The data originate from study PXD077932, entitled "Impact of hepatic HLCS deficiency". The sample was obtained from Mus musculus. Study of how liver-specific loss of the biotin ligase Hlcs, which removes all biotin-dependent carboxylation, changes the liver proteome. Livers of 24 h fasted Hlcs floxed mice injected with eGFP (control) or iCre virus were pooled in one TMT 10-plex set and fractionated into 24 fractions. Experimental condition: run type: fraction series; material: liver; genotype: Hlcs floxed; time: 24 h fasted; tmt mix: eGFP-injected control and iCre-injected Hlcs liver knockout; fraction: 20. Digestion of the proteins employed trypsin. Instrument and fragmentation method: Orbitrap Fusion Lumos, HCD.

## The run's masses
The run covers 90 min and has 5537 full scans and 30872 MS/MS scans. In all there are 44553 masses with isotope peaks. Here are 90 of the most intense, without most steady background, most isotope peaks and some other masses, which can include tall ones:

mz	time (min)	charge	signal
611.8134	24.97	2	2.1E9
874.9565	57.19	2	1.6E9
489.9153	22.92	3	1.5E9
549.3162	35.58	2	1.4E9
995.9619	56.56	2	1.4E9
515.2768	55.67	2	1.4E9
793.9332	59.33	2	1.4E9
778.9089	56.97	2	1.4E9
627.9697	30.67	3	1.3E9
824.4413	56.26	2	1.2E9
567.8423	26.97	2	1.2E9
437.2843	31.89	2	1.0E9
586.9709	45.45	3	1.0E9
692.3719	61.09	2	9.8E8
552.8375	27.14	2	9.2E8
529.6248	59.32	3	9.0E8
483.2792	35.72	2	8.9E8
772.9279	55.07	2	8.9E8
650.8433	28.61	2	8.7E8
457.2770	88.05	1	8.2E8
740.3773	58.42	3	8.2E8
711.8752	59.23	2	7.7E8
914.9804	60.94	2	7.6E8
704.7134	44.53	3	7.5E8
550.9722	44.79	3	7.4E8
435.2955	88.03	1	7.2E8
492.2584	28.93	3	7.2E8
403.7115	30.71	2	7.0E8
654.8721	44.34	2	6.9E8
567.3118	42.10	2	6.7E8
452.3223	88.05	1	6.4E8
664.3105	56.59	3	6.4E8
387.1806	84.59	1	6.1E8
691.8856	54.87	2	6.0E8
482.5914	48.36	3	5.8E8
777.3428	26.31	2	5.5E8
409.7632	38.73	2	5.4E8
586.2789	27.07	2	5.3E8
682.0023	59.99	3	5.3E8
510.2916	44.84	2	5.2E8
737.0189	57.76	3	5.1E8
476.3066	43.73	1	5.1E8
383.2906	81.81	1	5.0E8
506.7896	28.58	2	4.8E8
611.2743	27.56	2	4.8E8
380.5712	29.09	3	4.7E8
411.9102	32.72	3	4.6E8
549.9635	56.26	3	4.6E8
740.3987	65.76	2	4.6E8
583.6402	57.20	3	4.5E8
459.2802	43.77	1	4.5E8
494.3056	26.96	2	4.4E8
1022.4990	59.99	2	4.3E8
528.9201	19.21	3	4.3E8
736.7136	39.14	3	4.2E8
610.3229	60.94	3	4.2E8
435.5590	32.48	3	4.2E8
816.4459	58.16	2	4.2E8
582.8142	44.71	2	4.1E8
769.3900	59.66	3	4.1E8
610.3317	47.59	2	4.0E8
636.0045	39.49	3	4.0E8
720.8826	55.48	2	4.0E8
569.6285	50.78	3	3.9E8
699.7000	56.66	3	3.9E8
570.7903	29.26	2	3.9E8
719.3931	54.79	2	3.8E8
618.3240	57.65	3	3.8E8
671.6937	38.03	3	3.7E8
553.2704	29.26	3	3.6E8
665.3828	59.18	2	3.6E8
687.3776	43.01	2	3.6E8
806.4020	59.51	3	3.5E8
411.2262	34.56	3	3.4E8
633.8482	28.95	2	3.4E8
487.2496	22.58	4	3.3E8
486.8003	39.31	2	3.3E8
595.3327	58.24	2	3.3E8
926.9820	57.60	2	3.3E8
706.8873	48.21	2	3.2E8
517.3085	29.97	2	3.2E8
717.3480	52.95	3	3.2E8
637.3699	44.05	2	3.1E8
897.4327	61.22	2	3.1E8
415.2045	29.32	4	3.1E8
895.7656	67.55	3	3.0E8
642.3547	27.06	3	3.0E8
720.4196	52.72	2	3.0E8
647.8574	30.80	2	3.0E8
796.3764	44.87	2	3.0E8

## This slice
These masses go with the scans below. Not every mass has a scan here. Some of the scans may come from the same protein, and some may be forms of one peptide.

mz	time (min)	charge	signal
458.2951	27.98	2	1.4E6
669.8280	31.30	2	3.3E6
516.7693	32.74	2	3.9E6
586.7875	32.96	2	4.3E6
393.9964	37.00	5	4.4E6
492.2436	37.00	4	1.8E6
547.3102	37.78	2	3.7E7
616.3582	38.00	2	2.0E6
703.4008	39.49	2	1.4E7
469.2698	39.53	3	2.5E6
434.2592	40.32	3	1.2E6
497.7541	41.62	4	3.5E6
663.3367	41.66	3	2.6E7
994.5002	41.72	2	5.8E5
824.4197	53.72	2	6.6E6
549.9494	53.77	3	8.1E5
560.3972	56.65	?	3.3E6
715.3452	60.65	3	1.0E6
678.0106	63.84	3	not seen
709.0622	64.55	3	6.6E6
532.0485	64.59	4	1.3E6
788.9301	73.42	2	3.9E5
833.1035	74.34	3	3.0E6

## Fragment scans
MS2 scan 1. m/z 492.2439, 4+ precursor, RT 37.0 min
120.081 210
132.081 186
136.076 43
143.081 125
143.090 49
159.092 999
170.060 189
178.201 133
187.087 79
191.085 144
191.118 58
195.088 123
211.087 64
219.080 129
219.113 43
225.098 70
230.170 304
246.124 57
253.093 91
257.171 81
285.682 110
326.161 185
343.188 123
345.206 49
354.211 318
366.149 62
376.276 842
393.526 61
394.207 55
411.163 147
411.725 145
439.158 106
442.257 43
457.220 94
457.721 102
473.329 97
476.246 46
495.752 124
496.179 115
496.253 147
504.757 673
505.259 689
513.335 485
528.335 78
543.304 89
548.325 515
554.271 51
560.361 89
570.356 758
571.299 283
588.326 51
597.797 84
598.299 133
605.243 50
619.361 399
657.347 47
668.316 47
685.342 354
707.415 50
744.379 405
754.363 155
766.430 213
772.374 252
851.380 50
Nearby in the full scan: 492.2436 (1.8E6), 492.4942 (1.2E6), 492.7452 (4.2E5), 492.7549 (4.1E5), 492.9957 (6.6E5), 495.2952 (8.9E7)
Top hit: WRVENSWGEDHGHK[TMT6plex]
P(correct): 0.99
Alternative assignments: nothing close
Peaks accounted for: {"immonium W": 159.092, "y1": 376.276, "y3": 570.356, "y7++ 13C": 505.259, "y7++": 504.757, "y2": 513.335, "a6": 744.379, "b5": 685.342, "y4++": 354.211, "tag ion": 230.170, "b4": 571.299, "b6": 772.374, "b2-NH3": 326.161, "b6-H2O": 754.363, "y7-H2O++ 13C": 496.253, "y5++": 411.725, "y7-H2O++": 495.752, "b2": 343.188, "HG internal": 195.088, "y3++": 285.682, "GEDH internal": 439.158, "DH internal": 253.093, "a4": 543.304, "y8++": 597.797, "y2++": 257.171, "DH-CO internal": 225.098, "b4-NH3": 554.271, "y4": 707.415, "b5-NH3": 668.316, "a5": 657.347, "y6++": 476.246, "b3": 442.257}

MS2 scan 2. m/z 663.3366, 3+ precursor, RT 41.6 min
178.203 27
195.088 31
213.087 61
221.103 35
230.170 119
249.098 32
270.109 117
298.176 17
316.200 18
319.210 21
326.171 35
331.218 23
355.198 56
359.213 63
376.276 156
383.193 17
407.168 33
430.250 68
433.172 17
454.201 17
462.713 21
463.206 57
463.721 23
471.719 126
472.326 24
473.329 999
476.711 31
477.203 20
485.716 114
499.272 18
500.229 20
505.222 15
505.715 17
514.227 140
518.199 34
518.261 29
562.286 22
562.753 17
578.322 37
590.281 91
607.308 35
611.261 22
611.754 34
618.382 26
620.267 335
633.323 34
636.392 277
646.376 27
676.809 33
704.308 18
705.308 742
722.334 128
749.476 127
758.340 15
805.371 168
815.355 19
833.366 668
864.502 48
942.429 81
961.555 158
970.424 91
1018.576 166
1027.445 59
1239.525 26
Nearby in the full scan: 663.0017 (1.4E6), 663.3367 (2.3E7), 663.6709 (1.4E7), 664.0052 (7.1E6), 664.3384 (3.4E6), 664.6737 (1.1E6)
Top hit: [TMT6plex]-EAC[Carbamidomethyl]DQHGPDIYPK[TMT6plex]
P(correct): 0.99
Alternative assignments: nothing close
Peaks accounted for: {"y2": 473.329, "b4": 705.308, "b5": 833.366, "b9++": 620.267, "y3": 636.392, "a5": 805.371, "y7": 1018.576, "y6": 961.555, "y1": 376.276, "b7++": 514.227, "y4": 749.476, "tag ion": 230.170, "GPD internal": 270.109, "b6++": 485.716, "b6": 970.424, "b3": 590.281, "a6": 942.429, "b2": 430.250, "b1": 359.213, "PD internal": 213.087, "b7": 1027.445, "y5": 864.502, "y8++": 578.322, "PDI internal": 326.171, "b9-NH3++": 611.754, "b10++": 676.809, "HGPD internal": 407.168, "b6-H2O++": 476.711, "HG internal": 195.088, "b9": 1239.525, "y3-H2O": 618.382, "a1": 331.218, "b9-H2O++": 611.261, "a3": 562.286, "b6-NH3++": 477.203, "b5-H2O": 815.355, "GPDI internal": 383.193, "b8++": 562.753, "b7-NH3++": 505.715, "b11++": 758.340, "b7-H2O++": 505.222}

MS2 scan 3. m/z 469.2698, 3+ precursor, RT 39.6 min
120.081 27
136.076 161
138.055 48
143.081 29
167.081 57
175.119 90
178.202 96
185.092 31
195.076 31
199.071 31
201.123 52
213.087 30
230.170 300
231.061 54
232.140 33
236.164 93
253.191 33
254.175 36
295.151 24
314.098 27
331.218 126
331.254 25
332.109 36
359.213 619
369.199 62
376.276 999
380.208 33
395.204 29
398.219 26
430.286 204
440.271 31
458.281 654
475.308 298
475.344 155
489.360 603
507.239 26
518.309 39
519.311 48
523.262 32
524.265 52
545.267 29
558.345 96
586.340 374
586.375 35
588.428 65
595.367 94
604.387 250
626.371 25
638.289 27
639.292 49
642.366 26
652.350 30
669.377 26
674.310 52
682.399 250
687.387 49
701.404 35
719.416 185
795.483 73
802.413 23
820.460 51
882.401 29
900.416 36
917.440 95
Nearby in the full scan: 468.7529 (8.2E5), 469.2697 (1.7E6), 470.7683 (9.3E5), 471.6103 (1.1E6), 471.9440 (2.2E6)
Top hit: [TMT6plex]-EVQTN[Deamidated]DLK[TMT6plex]
P(correct): 0.99
Alternative assignments: nothing close
Peaks accounted for: {"y1": 376.276, "b2": 458.281, "b1": 359.213, "y2": 489.360, "b3": 586.340, "tag ion": 230.170, "y3": 604.387, "a2": 430.286, "y4": 719.416, "a1": 331.218, "a3": 558.345, "b6": 917.440, "N[Deamidated]D internal": 231.061, "y5": 820.460, "b4": 687.387, "b6-NH3": 900.416, "TN[Deamidated]D internal": 332.109, "y4-H2O": 701.404, "y3-H2O": 586.375, "b2-H2O": 440.271, "TN[Deamidated]D-H2O internal": 314.098, "b4-H2O": 669.377, "b5": 802.413}

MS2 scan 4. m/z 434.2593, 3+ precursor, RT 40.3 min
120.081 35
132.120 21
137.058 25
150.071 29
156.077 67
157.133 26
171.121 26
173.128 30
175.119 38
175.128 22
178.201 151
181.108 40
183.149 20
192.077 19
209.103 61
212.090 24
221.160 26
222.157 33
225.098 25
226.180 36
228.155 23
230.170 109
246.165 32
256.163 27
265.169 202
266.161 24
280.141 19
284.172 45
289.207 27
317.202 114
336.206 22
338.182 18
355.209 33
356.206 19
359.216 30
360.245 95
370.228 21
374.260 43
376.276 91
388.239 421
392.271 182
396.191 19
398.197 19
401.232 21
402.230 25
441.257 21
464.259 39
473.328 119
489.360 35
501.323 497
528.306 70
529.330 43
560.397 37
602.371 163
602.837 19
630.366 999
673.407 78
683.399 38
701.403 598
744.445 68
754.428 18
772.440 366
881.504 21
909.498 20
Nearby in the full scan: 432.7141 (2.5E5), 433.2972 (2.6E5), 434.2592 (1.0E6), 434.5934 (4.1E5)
Top hit: [TMT6plex]-SALEAAH[Oxidation]K[TMT6plex]
P(correct): 0.90
Alternative assignments: nothing close
Peaks accounted for: {"b4": 630.366, "b5": 701.403, "b3": 501.323, "b2": 388.239, "b6": 772.440, "y2++": 265.169, "a4": 602.371, "a3": 473.328, "b1": 317.202, "tag ion": 230.170, "a2": 360.245, "y1": 376.276, "a5": 673.407, "a6": 744.445, "y2": 529.330, "b5-H2O": 683.399, "a1": 289.207, "AH[Oxidation] internal": 225.098, "y4++": 336.206, "b2-H2O": 370.228, "b6-H2O": 754.428}

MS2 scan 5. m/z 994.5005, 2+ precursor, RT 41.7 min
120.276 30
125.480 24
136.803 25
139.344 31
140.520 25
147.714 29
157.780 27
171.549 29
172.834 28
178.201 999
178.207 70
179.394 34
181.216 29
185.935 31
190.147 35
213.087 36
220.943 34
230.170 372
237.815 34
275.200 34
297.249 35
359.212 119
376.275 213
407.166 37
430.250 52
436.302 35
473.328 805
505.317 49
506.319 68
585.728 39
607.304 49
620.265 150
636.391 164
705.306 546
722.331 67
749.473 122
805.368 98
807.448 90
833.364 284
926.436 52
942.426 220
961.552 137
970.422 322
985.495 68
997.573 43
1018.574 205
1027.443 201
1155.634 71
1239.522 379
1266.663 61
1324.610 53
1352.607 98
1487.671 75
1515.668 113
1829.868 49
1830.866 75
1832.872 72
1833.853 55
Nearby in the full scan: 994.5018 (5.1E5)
Same neutral mass as scan 2, at another charge and at about the same time. Recurring here: that scan's b9, b9++, y1, y2, y3, y4, y6 and y7.
Top hit: [TMT6plex]-EAC[Carbamidomethyl]DQHGPDIYPK[TMT6plex]
P(correct): 0.99
Alternative assignments: nothing close
Peaks accounted for: {"y2": 473.328, "b4": 705.306, "b9": 1239.522, "tag ion": 230.170, "b6": 970.422, "b5": 833.364, "a6": 942.426, "y1": 376.275, "y7": 1018.574, "b7": 1027.443, "y3": 636.391, "b9++": 620.265, "y6": 961.552, "y4": 749.473, "b1": 359.212, "b11": 1515.668, "a5": 805.368, "b10": 1352.607, "a11": 1487.671, "y8": 1155.634, "prec-H2O++": 985.495, "y9-NH3": 1266.663, "a10": 1324.610, "b2": 430.250, "HGPD internal": 407.166, "PD internal": 213.087}

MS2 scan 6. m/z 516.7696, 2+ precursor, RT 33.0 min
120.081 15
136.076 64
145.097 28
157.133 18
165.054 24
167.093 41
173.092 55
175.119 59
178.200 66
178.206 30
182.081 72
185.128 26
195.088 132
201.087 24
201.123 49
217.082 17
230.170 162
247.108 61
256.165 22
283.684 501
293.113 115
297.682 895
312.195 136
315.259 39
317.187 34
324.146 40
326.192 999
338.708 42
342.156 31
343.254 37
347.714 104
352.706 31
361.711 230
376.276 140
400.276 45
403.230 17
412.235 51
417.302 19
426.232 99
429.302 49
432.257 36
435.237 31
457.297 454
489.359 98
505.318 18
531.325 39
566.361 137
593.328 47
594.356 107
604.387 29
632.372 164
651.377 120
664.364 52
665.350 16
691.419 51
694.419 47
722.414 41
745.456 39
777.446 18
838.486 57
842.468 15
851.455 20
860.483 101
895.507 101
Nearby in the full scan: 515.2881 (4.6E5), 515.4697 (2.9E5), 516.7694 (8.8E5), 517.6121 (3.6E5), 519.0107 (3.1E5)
Top hit: [TMT6plex]-IGGHGAEY
P(correct): 0.99
Alternative assignments: nothing close
Peaks accounted for: {"b5++": 326.192, "b4++": 297.682, "b3": 457.297, "b6++": 361.711, "tag ion": 230.170, "a4": 566.361, "GH internal": 195.088, "b5": 651.377, "y2-H2O": 293.113, "b4": 594.356, "b7++": 426.232, "y1": 182.081, "immonium Y": 136.076, "AE-CO internal": 173.092, "a3": 429.302, "a6": 694.419, "b2": 400.276, "b6": 722.414, "GH-CO internal": 167.093, "a1": 315.259, "b1": 343.254, "b5-H2O++": 317.187, "b6-H2O++": 352.706, "AE internal": 201.087, "b7": 851.455}

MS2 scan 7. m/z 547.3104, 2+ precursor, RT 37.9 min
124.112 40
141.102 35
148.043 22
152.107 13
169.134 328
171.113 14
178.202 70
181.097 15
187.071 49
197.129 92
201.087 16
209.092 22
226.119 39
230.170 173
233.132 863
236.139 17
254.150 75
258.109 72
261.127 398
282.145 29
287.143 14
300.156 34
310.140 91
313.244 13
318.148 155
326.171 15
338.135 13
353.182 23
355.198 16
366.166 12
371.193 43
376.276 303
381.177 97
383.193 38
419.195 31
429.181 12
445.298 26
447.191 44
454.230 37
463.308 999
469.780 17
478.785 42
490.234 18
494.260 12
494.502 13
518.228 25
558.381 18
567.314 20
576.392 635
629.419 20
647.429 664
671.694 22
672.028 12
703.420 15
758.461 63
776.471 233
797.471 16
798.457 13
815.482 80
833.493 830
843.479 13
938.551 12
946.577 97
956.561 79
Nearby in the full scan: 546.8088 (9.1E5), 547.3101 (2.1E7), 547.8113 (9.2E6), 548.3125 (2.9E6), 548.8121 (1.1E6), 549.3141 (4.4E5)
Top hit: not identified

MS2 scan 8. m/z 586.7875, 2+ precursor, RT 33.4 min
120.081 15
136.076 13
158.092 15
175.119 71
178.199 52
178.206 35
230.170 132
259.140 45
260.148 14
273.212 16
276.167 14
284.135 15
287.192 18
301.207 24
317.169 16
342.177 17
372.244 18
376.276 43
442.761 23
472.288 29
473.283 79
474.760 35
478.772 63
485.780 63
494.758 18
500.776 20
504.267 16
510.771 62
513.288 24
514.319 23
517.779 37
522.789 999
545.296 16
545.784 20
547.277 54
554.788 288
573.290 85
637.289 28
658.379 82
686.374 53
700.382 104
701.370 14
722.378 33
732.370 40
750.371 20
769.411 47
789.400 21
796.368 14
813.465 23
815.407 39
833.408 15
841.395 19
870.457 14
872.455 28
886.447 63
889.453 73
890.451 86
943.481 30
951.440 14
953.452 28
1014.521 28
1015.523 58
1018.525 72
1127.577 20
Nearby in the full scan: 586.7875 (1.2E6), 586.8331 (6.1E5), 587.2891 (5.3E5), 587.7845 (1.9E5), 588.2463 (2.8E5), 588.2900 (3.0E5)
Top hit: [TMT6plex]-M[Oxidation]MEIM[Oxidation]TR
P(correct): 0.85
Alternative assignments: nothing close
Peaks accounted for: {"prec-CH4SO++": 554.788, "tag ion": 230.170, "b3-CH4SO": 573.290, "y1": 175.119, "b4-CH4SO": 686.374, "y2-NH3": 259.140, "y6-CH4SO": 732.370, "a4": 722.378, "y4-CH4SO": 472.288, "b3": 637.289, "b4": 750.371, "b5-CH4SO": 833.408, "y1-NH3": 158.092, "y6": 796.368, "y2": 276.167}
Looks chimeric with: [TMT6plex]-AAAAADLANR, charge 2, m/z 586.83; its peaks: b2 372.244, y4 473.283, b4 514.319, b6 700.382, b7 813.465, y9 872.455

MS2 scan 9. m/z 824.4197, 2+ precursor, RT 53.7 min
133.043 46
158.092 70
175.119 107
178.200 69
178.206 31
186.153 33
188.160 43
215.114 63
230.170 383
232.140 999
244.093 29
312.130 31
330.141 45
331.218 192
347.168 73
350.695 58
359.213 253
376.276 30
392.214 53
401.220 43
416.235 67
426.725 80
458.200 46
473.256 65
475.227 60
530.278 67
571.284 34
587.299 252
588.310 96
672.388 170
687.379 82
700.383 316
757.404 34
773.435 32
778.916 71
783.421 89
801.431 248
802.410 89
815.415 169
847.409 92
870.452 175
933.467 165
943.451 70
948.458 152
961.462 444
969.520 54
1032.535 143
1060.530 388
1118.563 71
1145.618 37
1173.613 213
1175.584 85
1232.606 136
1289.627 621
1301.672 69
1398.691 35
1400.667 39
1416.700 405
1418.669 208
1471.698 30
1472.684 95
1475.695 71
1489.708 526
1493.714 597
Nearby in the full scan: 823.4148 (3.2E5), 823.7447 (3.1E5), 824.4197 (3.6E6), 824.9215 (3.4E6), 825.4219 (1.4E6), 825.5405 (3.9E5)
Top hit: [TMT6plex]-EGGGGITC[Carbamidomethyl]VLQDGR
P(correct): 0.99
Alternative assignments: nothing close
Peaks accounted for: {"y2": 232.140, "y13": 1289.627, "b8": 961.462, "b12": 1416.700, "b9": 1060.530, "tag ion": 230.170, "b6": 700.383, "b1": 359.213, "b5": 587.299, "b7": 801.431, "b10": 1173.613, "a1": 331.218, "a6": 672.388, "prec-H2O++": 815.415, "a8": 933.467, "y8": 948.458, "a9": 1032.535, "y12": 1232.606, "y1": 175.119, "y5": 588.310, "y7": 847.409, "b7-H2O": 783.421, "y11": 1175.584, "y6": 687.379, "y3": 347.168, "y10": 1118.563, "b8-H2O": 943.451, "y1-NH3": 158.092, "b11": 1301.672, "b2": 416.235, "b4": 530.278, "b3": 473.256, "y2-NH3": 215.114, "y4": 475.227, "y4-NH3": 458.200, "immonium C(cam)": 133.043, "y3-NH3": 330.141, "a10": 1145.618, "b12-H2O": 1398.691, "y5-NH3": 571.284, "a7": 773.435, "QD internal": 244.093}

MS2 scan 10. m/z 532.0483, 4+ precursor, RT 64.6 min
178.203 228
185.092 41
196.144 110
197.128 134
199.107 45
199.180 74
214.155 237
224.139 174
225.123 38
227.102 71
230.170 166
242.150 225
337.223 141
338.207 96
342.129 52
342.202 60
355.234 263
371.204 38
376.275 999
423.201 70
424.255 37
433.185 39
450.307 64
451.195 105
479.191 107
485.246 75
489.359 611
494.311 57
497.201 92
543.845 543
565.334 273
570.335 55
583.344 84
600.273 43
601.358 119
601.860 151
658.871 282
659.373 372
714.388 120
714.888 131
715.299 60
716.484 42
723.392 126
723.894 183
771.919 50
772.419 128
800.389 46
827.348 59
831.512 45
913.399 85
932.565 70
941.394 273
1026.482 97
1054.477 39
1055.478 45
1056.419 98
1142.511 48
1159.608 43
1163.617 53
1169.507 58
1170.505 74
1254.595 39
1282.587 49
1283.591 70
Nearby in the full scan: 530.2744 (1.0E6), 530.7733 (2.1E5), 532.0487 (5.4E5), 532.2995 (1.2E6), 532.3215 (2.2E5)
Top hit: QLLIDPEDDVRDNILK[TMT6plex]
P(correct): 0.99
Alternative assignments: nothing close
Peaks accounted for: {"y1": 376.275, "y2": 489.359, "y7++": 543.845, "y9++ 13C": 659.373, "y9++": 658.871, "b5-H2O": 565.334, "b3": 355.234, "a2": 214.155, "b2": 242.150, "y10++ 13C": 723.894, "b2-H2O": 224.139, "tag ion": 230.170, "y8++ 13C": 601.860, "b3-H2O": 337.223, "y10-H2O++ 13C": 714.888, "y10++": 723.392, "y10-H2O++": 714.388, "y8++": 601.358, "b3-NH3": 338.207, "b5": 583.344, "VRDN internal": 485.246, "PE internal": 227.102, "b4-H2O": 450.307, "LID internal": 342.202, "y6++": 494.311, "DPE internal": 342.129, "y11++": 771.919, "y5": 831.512, "PE-CO internal": 199.107, "y4": 716.484, "b2-NH3": 225.123, "DVR internal": 371.204}

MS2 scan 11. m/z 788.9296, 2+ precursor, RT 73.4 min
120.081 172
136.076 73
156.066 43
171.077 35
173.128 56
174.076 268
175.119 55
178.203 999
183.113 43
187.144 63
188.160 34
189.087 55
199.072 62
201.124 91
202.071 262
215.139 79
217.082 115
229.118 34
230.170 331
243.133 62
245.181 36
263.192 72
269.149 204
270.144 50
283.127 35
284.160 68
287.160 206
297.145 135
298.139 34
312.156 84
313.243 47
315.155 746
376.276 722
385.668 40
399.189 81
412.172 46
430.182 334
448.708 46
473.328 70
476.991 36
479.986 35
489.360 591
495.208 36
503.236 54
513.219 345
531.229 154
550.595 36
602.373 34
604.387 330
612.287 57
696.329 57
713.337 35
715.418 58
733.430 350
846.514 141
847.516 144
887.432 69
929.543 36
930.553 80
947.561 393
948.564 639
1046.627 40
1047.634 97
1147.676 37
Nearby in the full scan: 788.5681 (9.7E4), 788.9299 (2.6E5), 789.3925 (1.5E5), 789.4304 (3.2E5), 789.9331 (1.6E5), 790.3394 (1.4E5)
Top hit: not identified

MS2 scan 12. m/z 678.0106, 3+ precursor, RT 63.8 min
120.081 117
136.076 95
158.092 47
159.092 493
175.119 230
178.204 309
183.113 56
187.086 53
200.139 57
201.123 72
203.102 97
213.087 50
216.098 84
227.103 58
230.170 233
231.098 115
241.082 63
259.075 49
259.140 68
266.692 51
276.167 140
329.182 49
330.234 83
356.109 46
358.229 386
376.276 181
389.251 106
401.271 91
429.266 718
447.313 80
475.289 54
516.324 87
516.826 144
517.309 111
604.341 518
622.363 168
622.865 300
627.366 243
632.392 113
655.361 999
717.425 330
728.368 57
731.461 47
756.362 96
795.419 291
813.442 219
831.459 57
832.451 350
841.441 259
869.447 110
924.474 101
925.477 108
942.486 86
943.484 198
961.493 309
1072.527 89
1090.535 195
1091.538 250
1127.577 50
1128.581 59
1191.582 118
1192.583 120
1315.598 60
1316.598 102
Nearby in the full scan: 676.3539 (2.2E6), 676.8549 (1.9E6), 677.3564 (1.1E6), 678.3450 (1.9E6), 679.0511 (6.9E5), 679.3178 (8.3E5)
Top hit: [TMT6plex]-QAPEWTEEDLSQLTR
P(correct): 0.99
Alternative assignments: nothing close
Peaks accounted for: {"b4": 655.361, "b2": 429.266, "y5": 604.341, "immonium W": 159.092, "b1": 358.229, "y7": 832.451, "y6": 717.425, "y8": 961.493, "b5": 841.441, "y9 13C": 1091.538, "a4": 627.366, "tag ion": 230.170, "y1": 175.119, "a5": 813.442, "y8-H2O": 943.484, "y9": 1090.535, "y2": 276.167, "y10 13C": 1192.583, "y10": 1191.582, "TE internal": 231.098, "y4": 517.309, "b6-H2O 13C": 925.477, "y3": 389.251, "b6-H2O": 924.474, "TE-CO internal": 203.102, "a2": 401.271, "y9-H2O": 1072.527, "b6": 942.486, "SQ internal": 216.098, "a1": 330.234, "LS internal": 201.123, "y2-NH3": 259.140, "b9": 1315.598, "PE internal": 227.103, "LS-H2O internal": 183.113, "TE-H2O internal": 213.087, "LSQ internal": 329.182, "y1-NH3": 158.092}

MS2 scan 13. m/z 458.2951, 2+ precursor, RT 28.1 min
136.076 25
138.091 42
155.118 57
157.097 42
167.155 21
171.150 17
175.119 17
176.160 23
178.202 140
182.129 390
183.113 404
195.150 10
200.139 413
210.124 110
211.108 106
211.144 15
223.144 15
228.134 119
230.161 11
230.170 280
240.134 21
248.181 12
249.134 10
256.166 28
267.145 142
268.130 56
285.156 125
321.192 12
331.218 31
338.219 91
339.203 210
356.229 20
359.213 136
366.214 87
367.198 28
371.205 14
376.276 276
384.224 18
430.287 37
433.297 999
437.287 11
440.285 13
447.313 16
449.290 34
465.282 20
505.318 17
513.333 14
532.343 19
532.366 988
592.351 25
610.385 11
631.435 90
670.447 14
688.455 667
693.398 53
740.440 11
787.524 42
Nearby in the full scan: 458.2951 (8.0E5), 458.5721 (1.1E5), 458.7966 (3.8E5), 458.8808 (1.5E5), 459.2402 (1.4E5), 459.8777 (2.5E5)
Top hit: QVGVVGK[TMT6plex]
P(correct): 0.99
Alternative assignments: nothing close
Peaks accounted for: {"y2": 433.297, "y3": 532.366, "y5": 688.455, "a2": 200.139, "tag ion": 230.170, "y1": 376.276, "b3-H2O": 267.145, "b3": 285.156, "b2": 228.134, "b2-H2O": 210.124, "b2-NH3": 211.108, "y4": 631.435, "b4-H2O": 366.214, "b3-NH3": 268.130, "y6": 787.524, "VG internal": 157.097, "prec-H2O++": 449.290, "VGV internal": 256.166, "b4-NH3": 367.198, "b5-H2O": 465.282, "a4": 356.229, "b4": 384.224}

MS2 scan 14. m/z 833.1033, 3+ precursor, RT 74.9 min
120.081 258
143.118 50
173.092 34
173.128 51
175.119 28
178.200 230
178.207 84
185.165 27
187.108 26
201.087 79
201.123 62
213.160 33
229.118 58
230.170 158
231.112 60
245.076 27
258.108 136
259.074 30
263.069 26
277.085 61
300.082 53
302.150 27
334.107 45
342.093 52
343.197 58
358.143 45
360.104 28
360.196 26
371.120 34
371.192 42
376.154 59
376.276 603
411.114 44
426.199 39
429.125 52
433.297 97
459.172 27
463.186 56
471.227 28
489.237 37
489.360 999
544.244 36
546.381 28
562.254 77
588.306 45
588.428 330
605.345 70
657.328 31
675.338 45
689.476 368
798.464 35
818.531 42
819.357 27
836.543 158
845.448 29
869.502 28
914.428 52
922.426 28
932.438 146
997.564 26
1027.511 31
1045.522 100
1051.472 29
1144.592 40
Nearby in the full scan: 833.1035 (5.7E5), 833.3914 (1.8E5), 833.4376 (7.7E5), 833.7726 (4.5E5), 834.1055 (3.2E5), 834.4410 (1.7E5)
Top hit: unknown

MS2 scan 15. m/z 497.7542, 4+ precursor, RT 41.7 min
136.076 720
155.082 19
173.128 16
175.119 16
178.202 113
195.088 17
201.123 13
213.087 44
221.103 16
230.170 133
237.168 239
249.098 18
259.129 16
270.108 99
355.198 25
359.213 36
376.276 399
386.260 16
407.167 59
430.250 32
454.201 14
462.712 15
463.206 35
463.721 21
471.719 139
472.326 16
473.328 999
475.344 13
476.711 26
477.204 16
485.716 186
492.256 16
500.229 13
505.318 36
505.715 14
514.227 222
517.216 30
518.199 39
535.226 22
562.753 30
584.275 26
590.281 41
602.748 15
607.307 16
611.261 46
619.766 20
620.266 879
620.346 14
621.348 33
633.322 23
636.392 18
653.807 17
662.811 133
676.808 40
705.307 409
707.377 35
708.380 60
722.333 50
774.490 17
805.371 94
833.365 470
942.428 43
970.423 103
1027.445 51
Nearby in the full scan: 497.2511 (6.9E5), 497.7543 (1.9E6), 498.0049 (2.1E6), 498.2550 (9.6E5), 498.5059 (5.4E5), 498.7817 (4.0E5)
The same neutral mass as scan 2, at another charge and at about the same time. Recurring here: that scan's b7, b7++, b8++, b9++, b10++, y1, y2 and y3.
Top hit: [TMT6plex]-EAC[Carbamidomethyl]DQHGPDIYPK[TMT6plex]
P(correct): 0.99
Alternative assignments: nothing close
Peaks accounted for: {"y2": 473.328, "b9++": 620.266, "immonium Y": 136.076, "b5": 833.365, "b4": 705.307, "y1": 376.276, "y2++": 237.168, "b7++": 514.227, "b6++": 485.716, "tag ion": 230.170, "b6": 970.423, "GPD internal": 270.108, "a5": 805.371, "HGPD internal": 407.167, "b7": 1027.445, "b9-H2O++": 611.261, "PD internal": 213.087, "a6": 942.428, "b3": 590.281, "b10++": 676.808, "b1": 359.213, "b2": 430.250, "b8++": 562.753, "b6-H2O++": 476.711, "GP internal": 155.082, "y3": 636.392, "HG internal": 195.088, "b6-NH3++": 477.204, "b7-NH3++": 505.715}

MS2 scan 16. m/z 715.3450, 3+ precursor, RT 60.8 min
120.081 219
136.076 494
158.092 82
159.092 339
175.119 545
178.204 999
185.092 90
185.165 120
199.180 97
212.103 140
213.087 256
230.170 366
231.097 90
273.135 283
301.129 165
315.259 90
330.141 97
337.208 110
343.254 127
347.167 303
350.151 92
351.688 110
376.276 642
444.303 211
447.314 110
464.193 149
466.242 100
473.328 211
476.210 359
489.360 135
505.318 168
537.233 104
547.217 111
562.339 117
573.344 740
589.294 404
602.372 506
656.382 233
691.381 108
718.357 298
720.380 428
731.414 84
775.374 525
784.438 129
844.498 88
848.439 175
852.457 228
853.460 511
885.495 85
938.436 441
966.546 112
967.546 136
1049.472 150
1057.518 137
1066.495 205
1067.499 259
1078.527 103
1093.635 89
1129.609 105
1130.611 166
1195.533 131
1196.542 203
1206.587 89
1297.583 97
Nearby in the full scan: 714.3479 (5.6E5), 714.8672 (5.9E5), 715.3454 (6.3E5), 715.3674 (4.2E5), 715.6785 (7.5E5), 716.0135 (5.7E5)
Top hit: [TMT6plex]-LTEM[Oxidation]QTEQYWIEGDR
P(correct): 0.99
Alternative assignments: nothing close
Peaks accounted for: {"b3": 573.344, "y1": 175.119, "y6": 775.374, "immonium Y": 136.076, "y7": 938.436, "b4": 720.380, "y5": 589.294, "tag ion": 230.170, "y4": 476.210, "immonium W": 159.092, "y3": 347.167, "y8 13C": 1067.499, "TE-H2O internal": 213.087, "b4-CH4SO": 656.382, "b2": 444.303, "y8": 1066.495, "b5": 848.439, "y8-NH3": 1049.472, "y9": 1195.533, "b5-CH4SO": 784.438, "b1": 343.254, "b7": 1078.527, "y3-NH3": 330.141, "YW internal": 350.151, "TE internal": 231.097, "a1": 315.259, "b8": 1206.587, "y1-NH3": 158.092}

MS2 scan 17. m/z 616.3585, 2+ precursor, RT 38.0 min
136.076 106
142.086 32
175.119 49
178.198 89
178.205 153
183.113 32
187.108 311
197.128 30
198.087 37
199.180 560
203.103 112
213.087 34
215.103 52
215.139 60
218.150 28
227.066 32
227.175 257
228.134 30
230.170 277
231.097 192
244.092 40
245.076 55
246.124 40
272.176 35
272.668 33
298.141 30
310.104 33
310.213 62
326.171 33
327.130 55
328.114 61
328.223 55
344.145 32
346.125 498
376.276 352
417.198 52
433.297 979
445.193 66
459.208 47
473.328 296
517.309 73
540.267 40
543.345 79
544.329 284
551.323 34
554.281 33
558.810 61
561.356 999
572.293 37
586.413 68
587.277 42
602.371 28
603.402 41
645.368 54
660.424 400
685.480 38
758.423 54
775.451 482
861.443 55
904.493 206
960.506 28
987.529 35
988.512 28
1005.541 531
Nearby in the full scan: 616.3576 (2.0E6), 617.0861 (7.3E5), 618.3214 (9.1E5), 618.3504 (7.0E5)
Top hit: LITEDVQGK[TMT6plex]
P(correct): 0.99
Alternative assignments: nothing close
Peaks accounted for: {"y3": 561.356, "y2": 433.297, "a2": 199.180, "y7": 1005.541, "TED internal": 346.125, "y5": 775.451, "y4": 660.424, "y1": 376.276, "DV-CO internal": 187.108, "y3-NH3": 544.329, "tag ion": 230.170, "b2": 227.175, "y6": 904.493, "TE internal": 231.097, "TE-CO internal": 203.103, "y3-H2O": 543.345, "TEDV internal": 445.193, "b3-H2O": 310.213, "TED-H2O internal": 328.114, "IT internal": 215.139, "ED internal": 245.076, "b3": 328.223, "y5-NH3": 758.423, "DV internal": 215.103, "ITED internal": 459.208, "b5": 572.293, "y7-H2O": 987.529, "TE-H2O internal": 213.087, "b5-H2O": 554.281, "ED-H2O internal": 227.066, "EDV internal": 344.145, "IT-H2O internal": 197.128, "VQ internal": 228.134, "y7-NH3": 988.512}

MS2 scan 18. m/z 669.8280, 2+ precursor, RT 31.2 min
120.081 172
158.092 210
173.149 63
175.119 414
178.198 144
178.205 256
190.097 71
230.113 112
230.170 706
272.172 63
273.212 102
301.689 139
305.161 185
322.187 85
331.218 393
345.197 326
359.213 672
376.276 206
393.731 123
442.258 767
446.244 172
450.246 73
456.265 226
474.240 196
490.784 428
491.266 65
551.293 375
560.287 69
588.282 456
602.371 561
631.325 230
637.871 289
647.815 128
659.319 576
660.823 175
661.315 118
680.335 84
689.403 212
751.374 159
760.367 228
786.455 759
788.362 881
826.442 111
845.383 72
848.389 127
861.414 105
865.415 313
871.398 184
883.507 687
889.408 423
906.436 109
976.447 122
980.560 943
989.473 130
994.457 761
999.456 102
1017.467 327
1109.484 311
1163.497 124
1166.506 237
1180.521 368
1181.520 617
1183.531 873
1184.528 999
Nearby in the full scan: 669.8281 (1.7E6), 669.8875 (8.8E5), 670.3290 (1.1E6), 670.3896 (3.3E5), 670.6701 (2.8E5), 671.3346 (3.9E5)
Top hit: [TMT6plex]-DENAETQFR
P(correct): 0.99
Alternative assignments: nothing close
Peaks accounted for: {"b5": 788.362, "y8": 994.457, "tag ion": 230.170, "b4": 659.319, "b3": 588.282, "b6": 889.408, "y1": 175.119, "y4": 551.293, "b7": 1017.467, "b1": 345.197, "y7": 865.415, "a4": 631.325, "a5": 760.367, "y1-NH3": 158.092, "b2": 474.240, "y2-NH3": 305.161, "b6-H2O": 871.398, "prec-H2O++": 660.823, "a2": 446.244, "immonium F": 120.081, "y6": 751.374, "a7": 989.473, "y7-NH3": 848.389, "y8-H2O": 976.447, "prec-NH3++": 661.315, "a6": 861.414, "b7-H2O": 999.456, "y2": 322.187, "y5": 680.335, "y3": 450.246, "a3": 560.287}
Looks chimeric with: [TMT6plex]-EPPPSPEK[TMT6plex], charge 2, m/z 669.89; its peaks: y1 376.276, b2 456.265, y3 602.371, y4 689.403, y5 786.455, y6 883.507, y7 980.560

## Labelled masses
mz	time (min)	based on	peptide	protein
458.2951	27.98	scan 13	QVGVVGK[TMT6plex]	Aco1
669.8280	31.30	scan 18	[TMT6plex]-DENAETQFR	Dnajc1
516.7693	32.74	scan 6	[TMT6plex]-IGGHGAEY	Hba (or a close relative)
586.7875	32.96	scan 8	[TMT6plex]-M[Oxidation]MEIM[Oxidation]TR	Rps3a
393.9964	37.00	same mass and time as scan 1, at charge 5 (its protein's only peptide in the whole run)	WRVENSWGEDHGHK[TMT6plex]	Blmh (rests on one peptide)
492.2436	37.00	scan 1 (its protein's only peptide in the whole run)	WRVENSWGEDHGHK[TMT6plex]	Blmh (rests on one peptide)
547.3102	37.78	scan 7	no label	-
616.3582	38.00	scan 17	LITEDVQGK[TMT6plex]	Rps3a
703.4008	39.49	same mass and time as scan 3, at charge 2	[TMT6plex]-EVQTN[Deamidated]DLK[TMT6plex]	Rps3a
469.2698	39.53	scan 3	[TMT6plex]-EVQTN[Deamidated]DLK[TMT6plex]	Rps3a
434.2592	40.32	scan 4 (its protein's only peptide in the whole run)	[TMT6plex]-SALEAAH[Oxidation]K[TMT6plex]	Adh5 (rests on one peptide)
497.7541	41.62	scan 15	[TMT6plex]-EAC[Carbamidomethyl]DQHGPDIYPK[TMT6plex]	Cpox
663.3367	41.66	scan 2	[TMT6plex]-EAC[Carbamidomethyl]DQHGPDIYPK[TMT6plex]	Cpox
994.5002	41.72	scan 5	[TMT6plex]-EAC[Carbamidomethyl]DQHGPDIYPK[TMT6plex]	Cpox
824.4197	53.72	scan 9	[TMT6plex]-EGGGGITC[Carbamidomethyl]VLQDGR	Cpox
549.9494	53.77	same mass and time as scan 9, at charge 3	[TMT6plex]-EGGGGITC[Carbamidomethyl]VLQDGR	Cpox
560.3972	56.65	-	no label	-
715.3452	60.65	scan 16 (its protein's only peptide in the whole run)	[TMT6plex]-LTEM[Oxidation]QTEQYWIEGDR	Afg1l (rests on one peptide)
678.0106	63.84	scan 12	[TMT6plex]-QAPEWTEEDLSQLTR	Dnajc1
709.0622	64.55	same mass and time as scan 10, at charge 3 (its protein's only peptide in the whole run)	QLLIDPEDDVRDNILK[TMT6plex]	Cdh2 (or a close relative) (rests on one peptide)
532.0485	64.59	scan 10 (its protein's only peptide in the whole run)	QLLIDPEDDVRDNILK[TMT6plex]	Cdh2 (or a close relative) (rests on one peptide)
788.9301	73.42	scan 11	no label	-
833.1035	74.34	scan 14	no label	-

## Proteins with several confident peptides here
- Scans 2, 5, 9 and 15: 2 peptides of Oxygen-dependent coproporphyrinogen-III oxidase, mitochondrial (Cpox, P36552). These scans cover residues 174-187 and 291-303 of its 443 residues.
- Scans 3, 8 and 17: 3 peptides of Small ribosomal subunit protein eS1 (Rps3a, P97351). These scans cover residues 86-94 and 168-182 of its 264 residues.
- Scans 12 and 18: 2 peptides of DnaJ homolog subfamily C member 1 (Dnajc1, Q61712). These scans cover residues 95-103 and 324-338 of its 552 residues.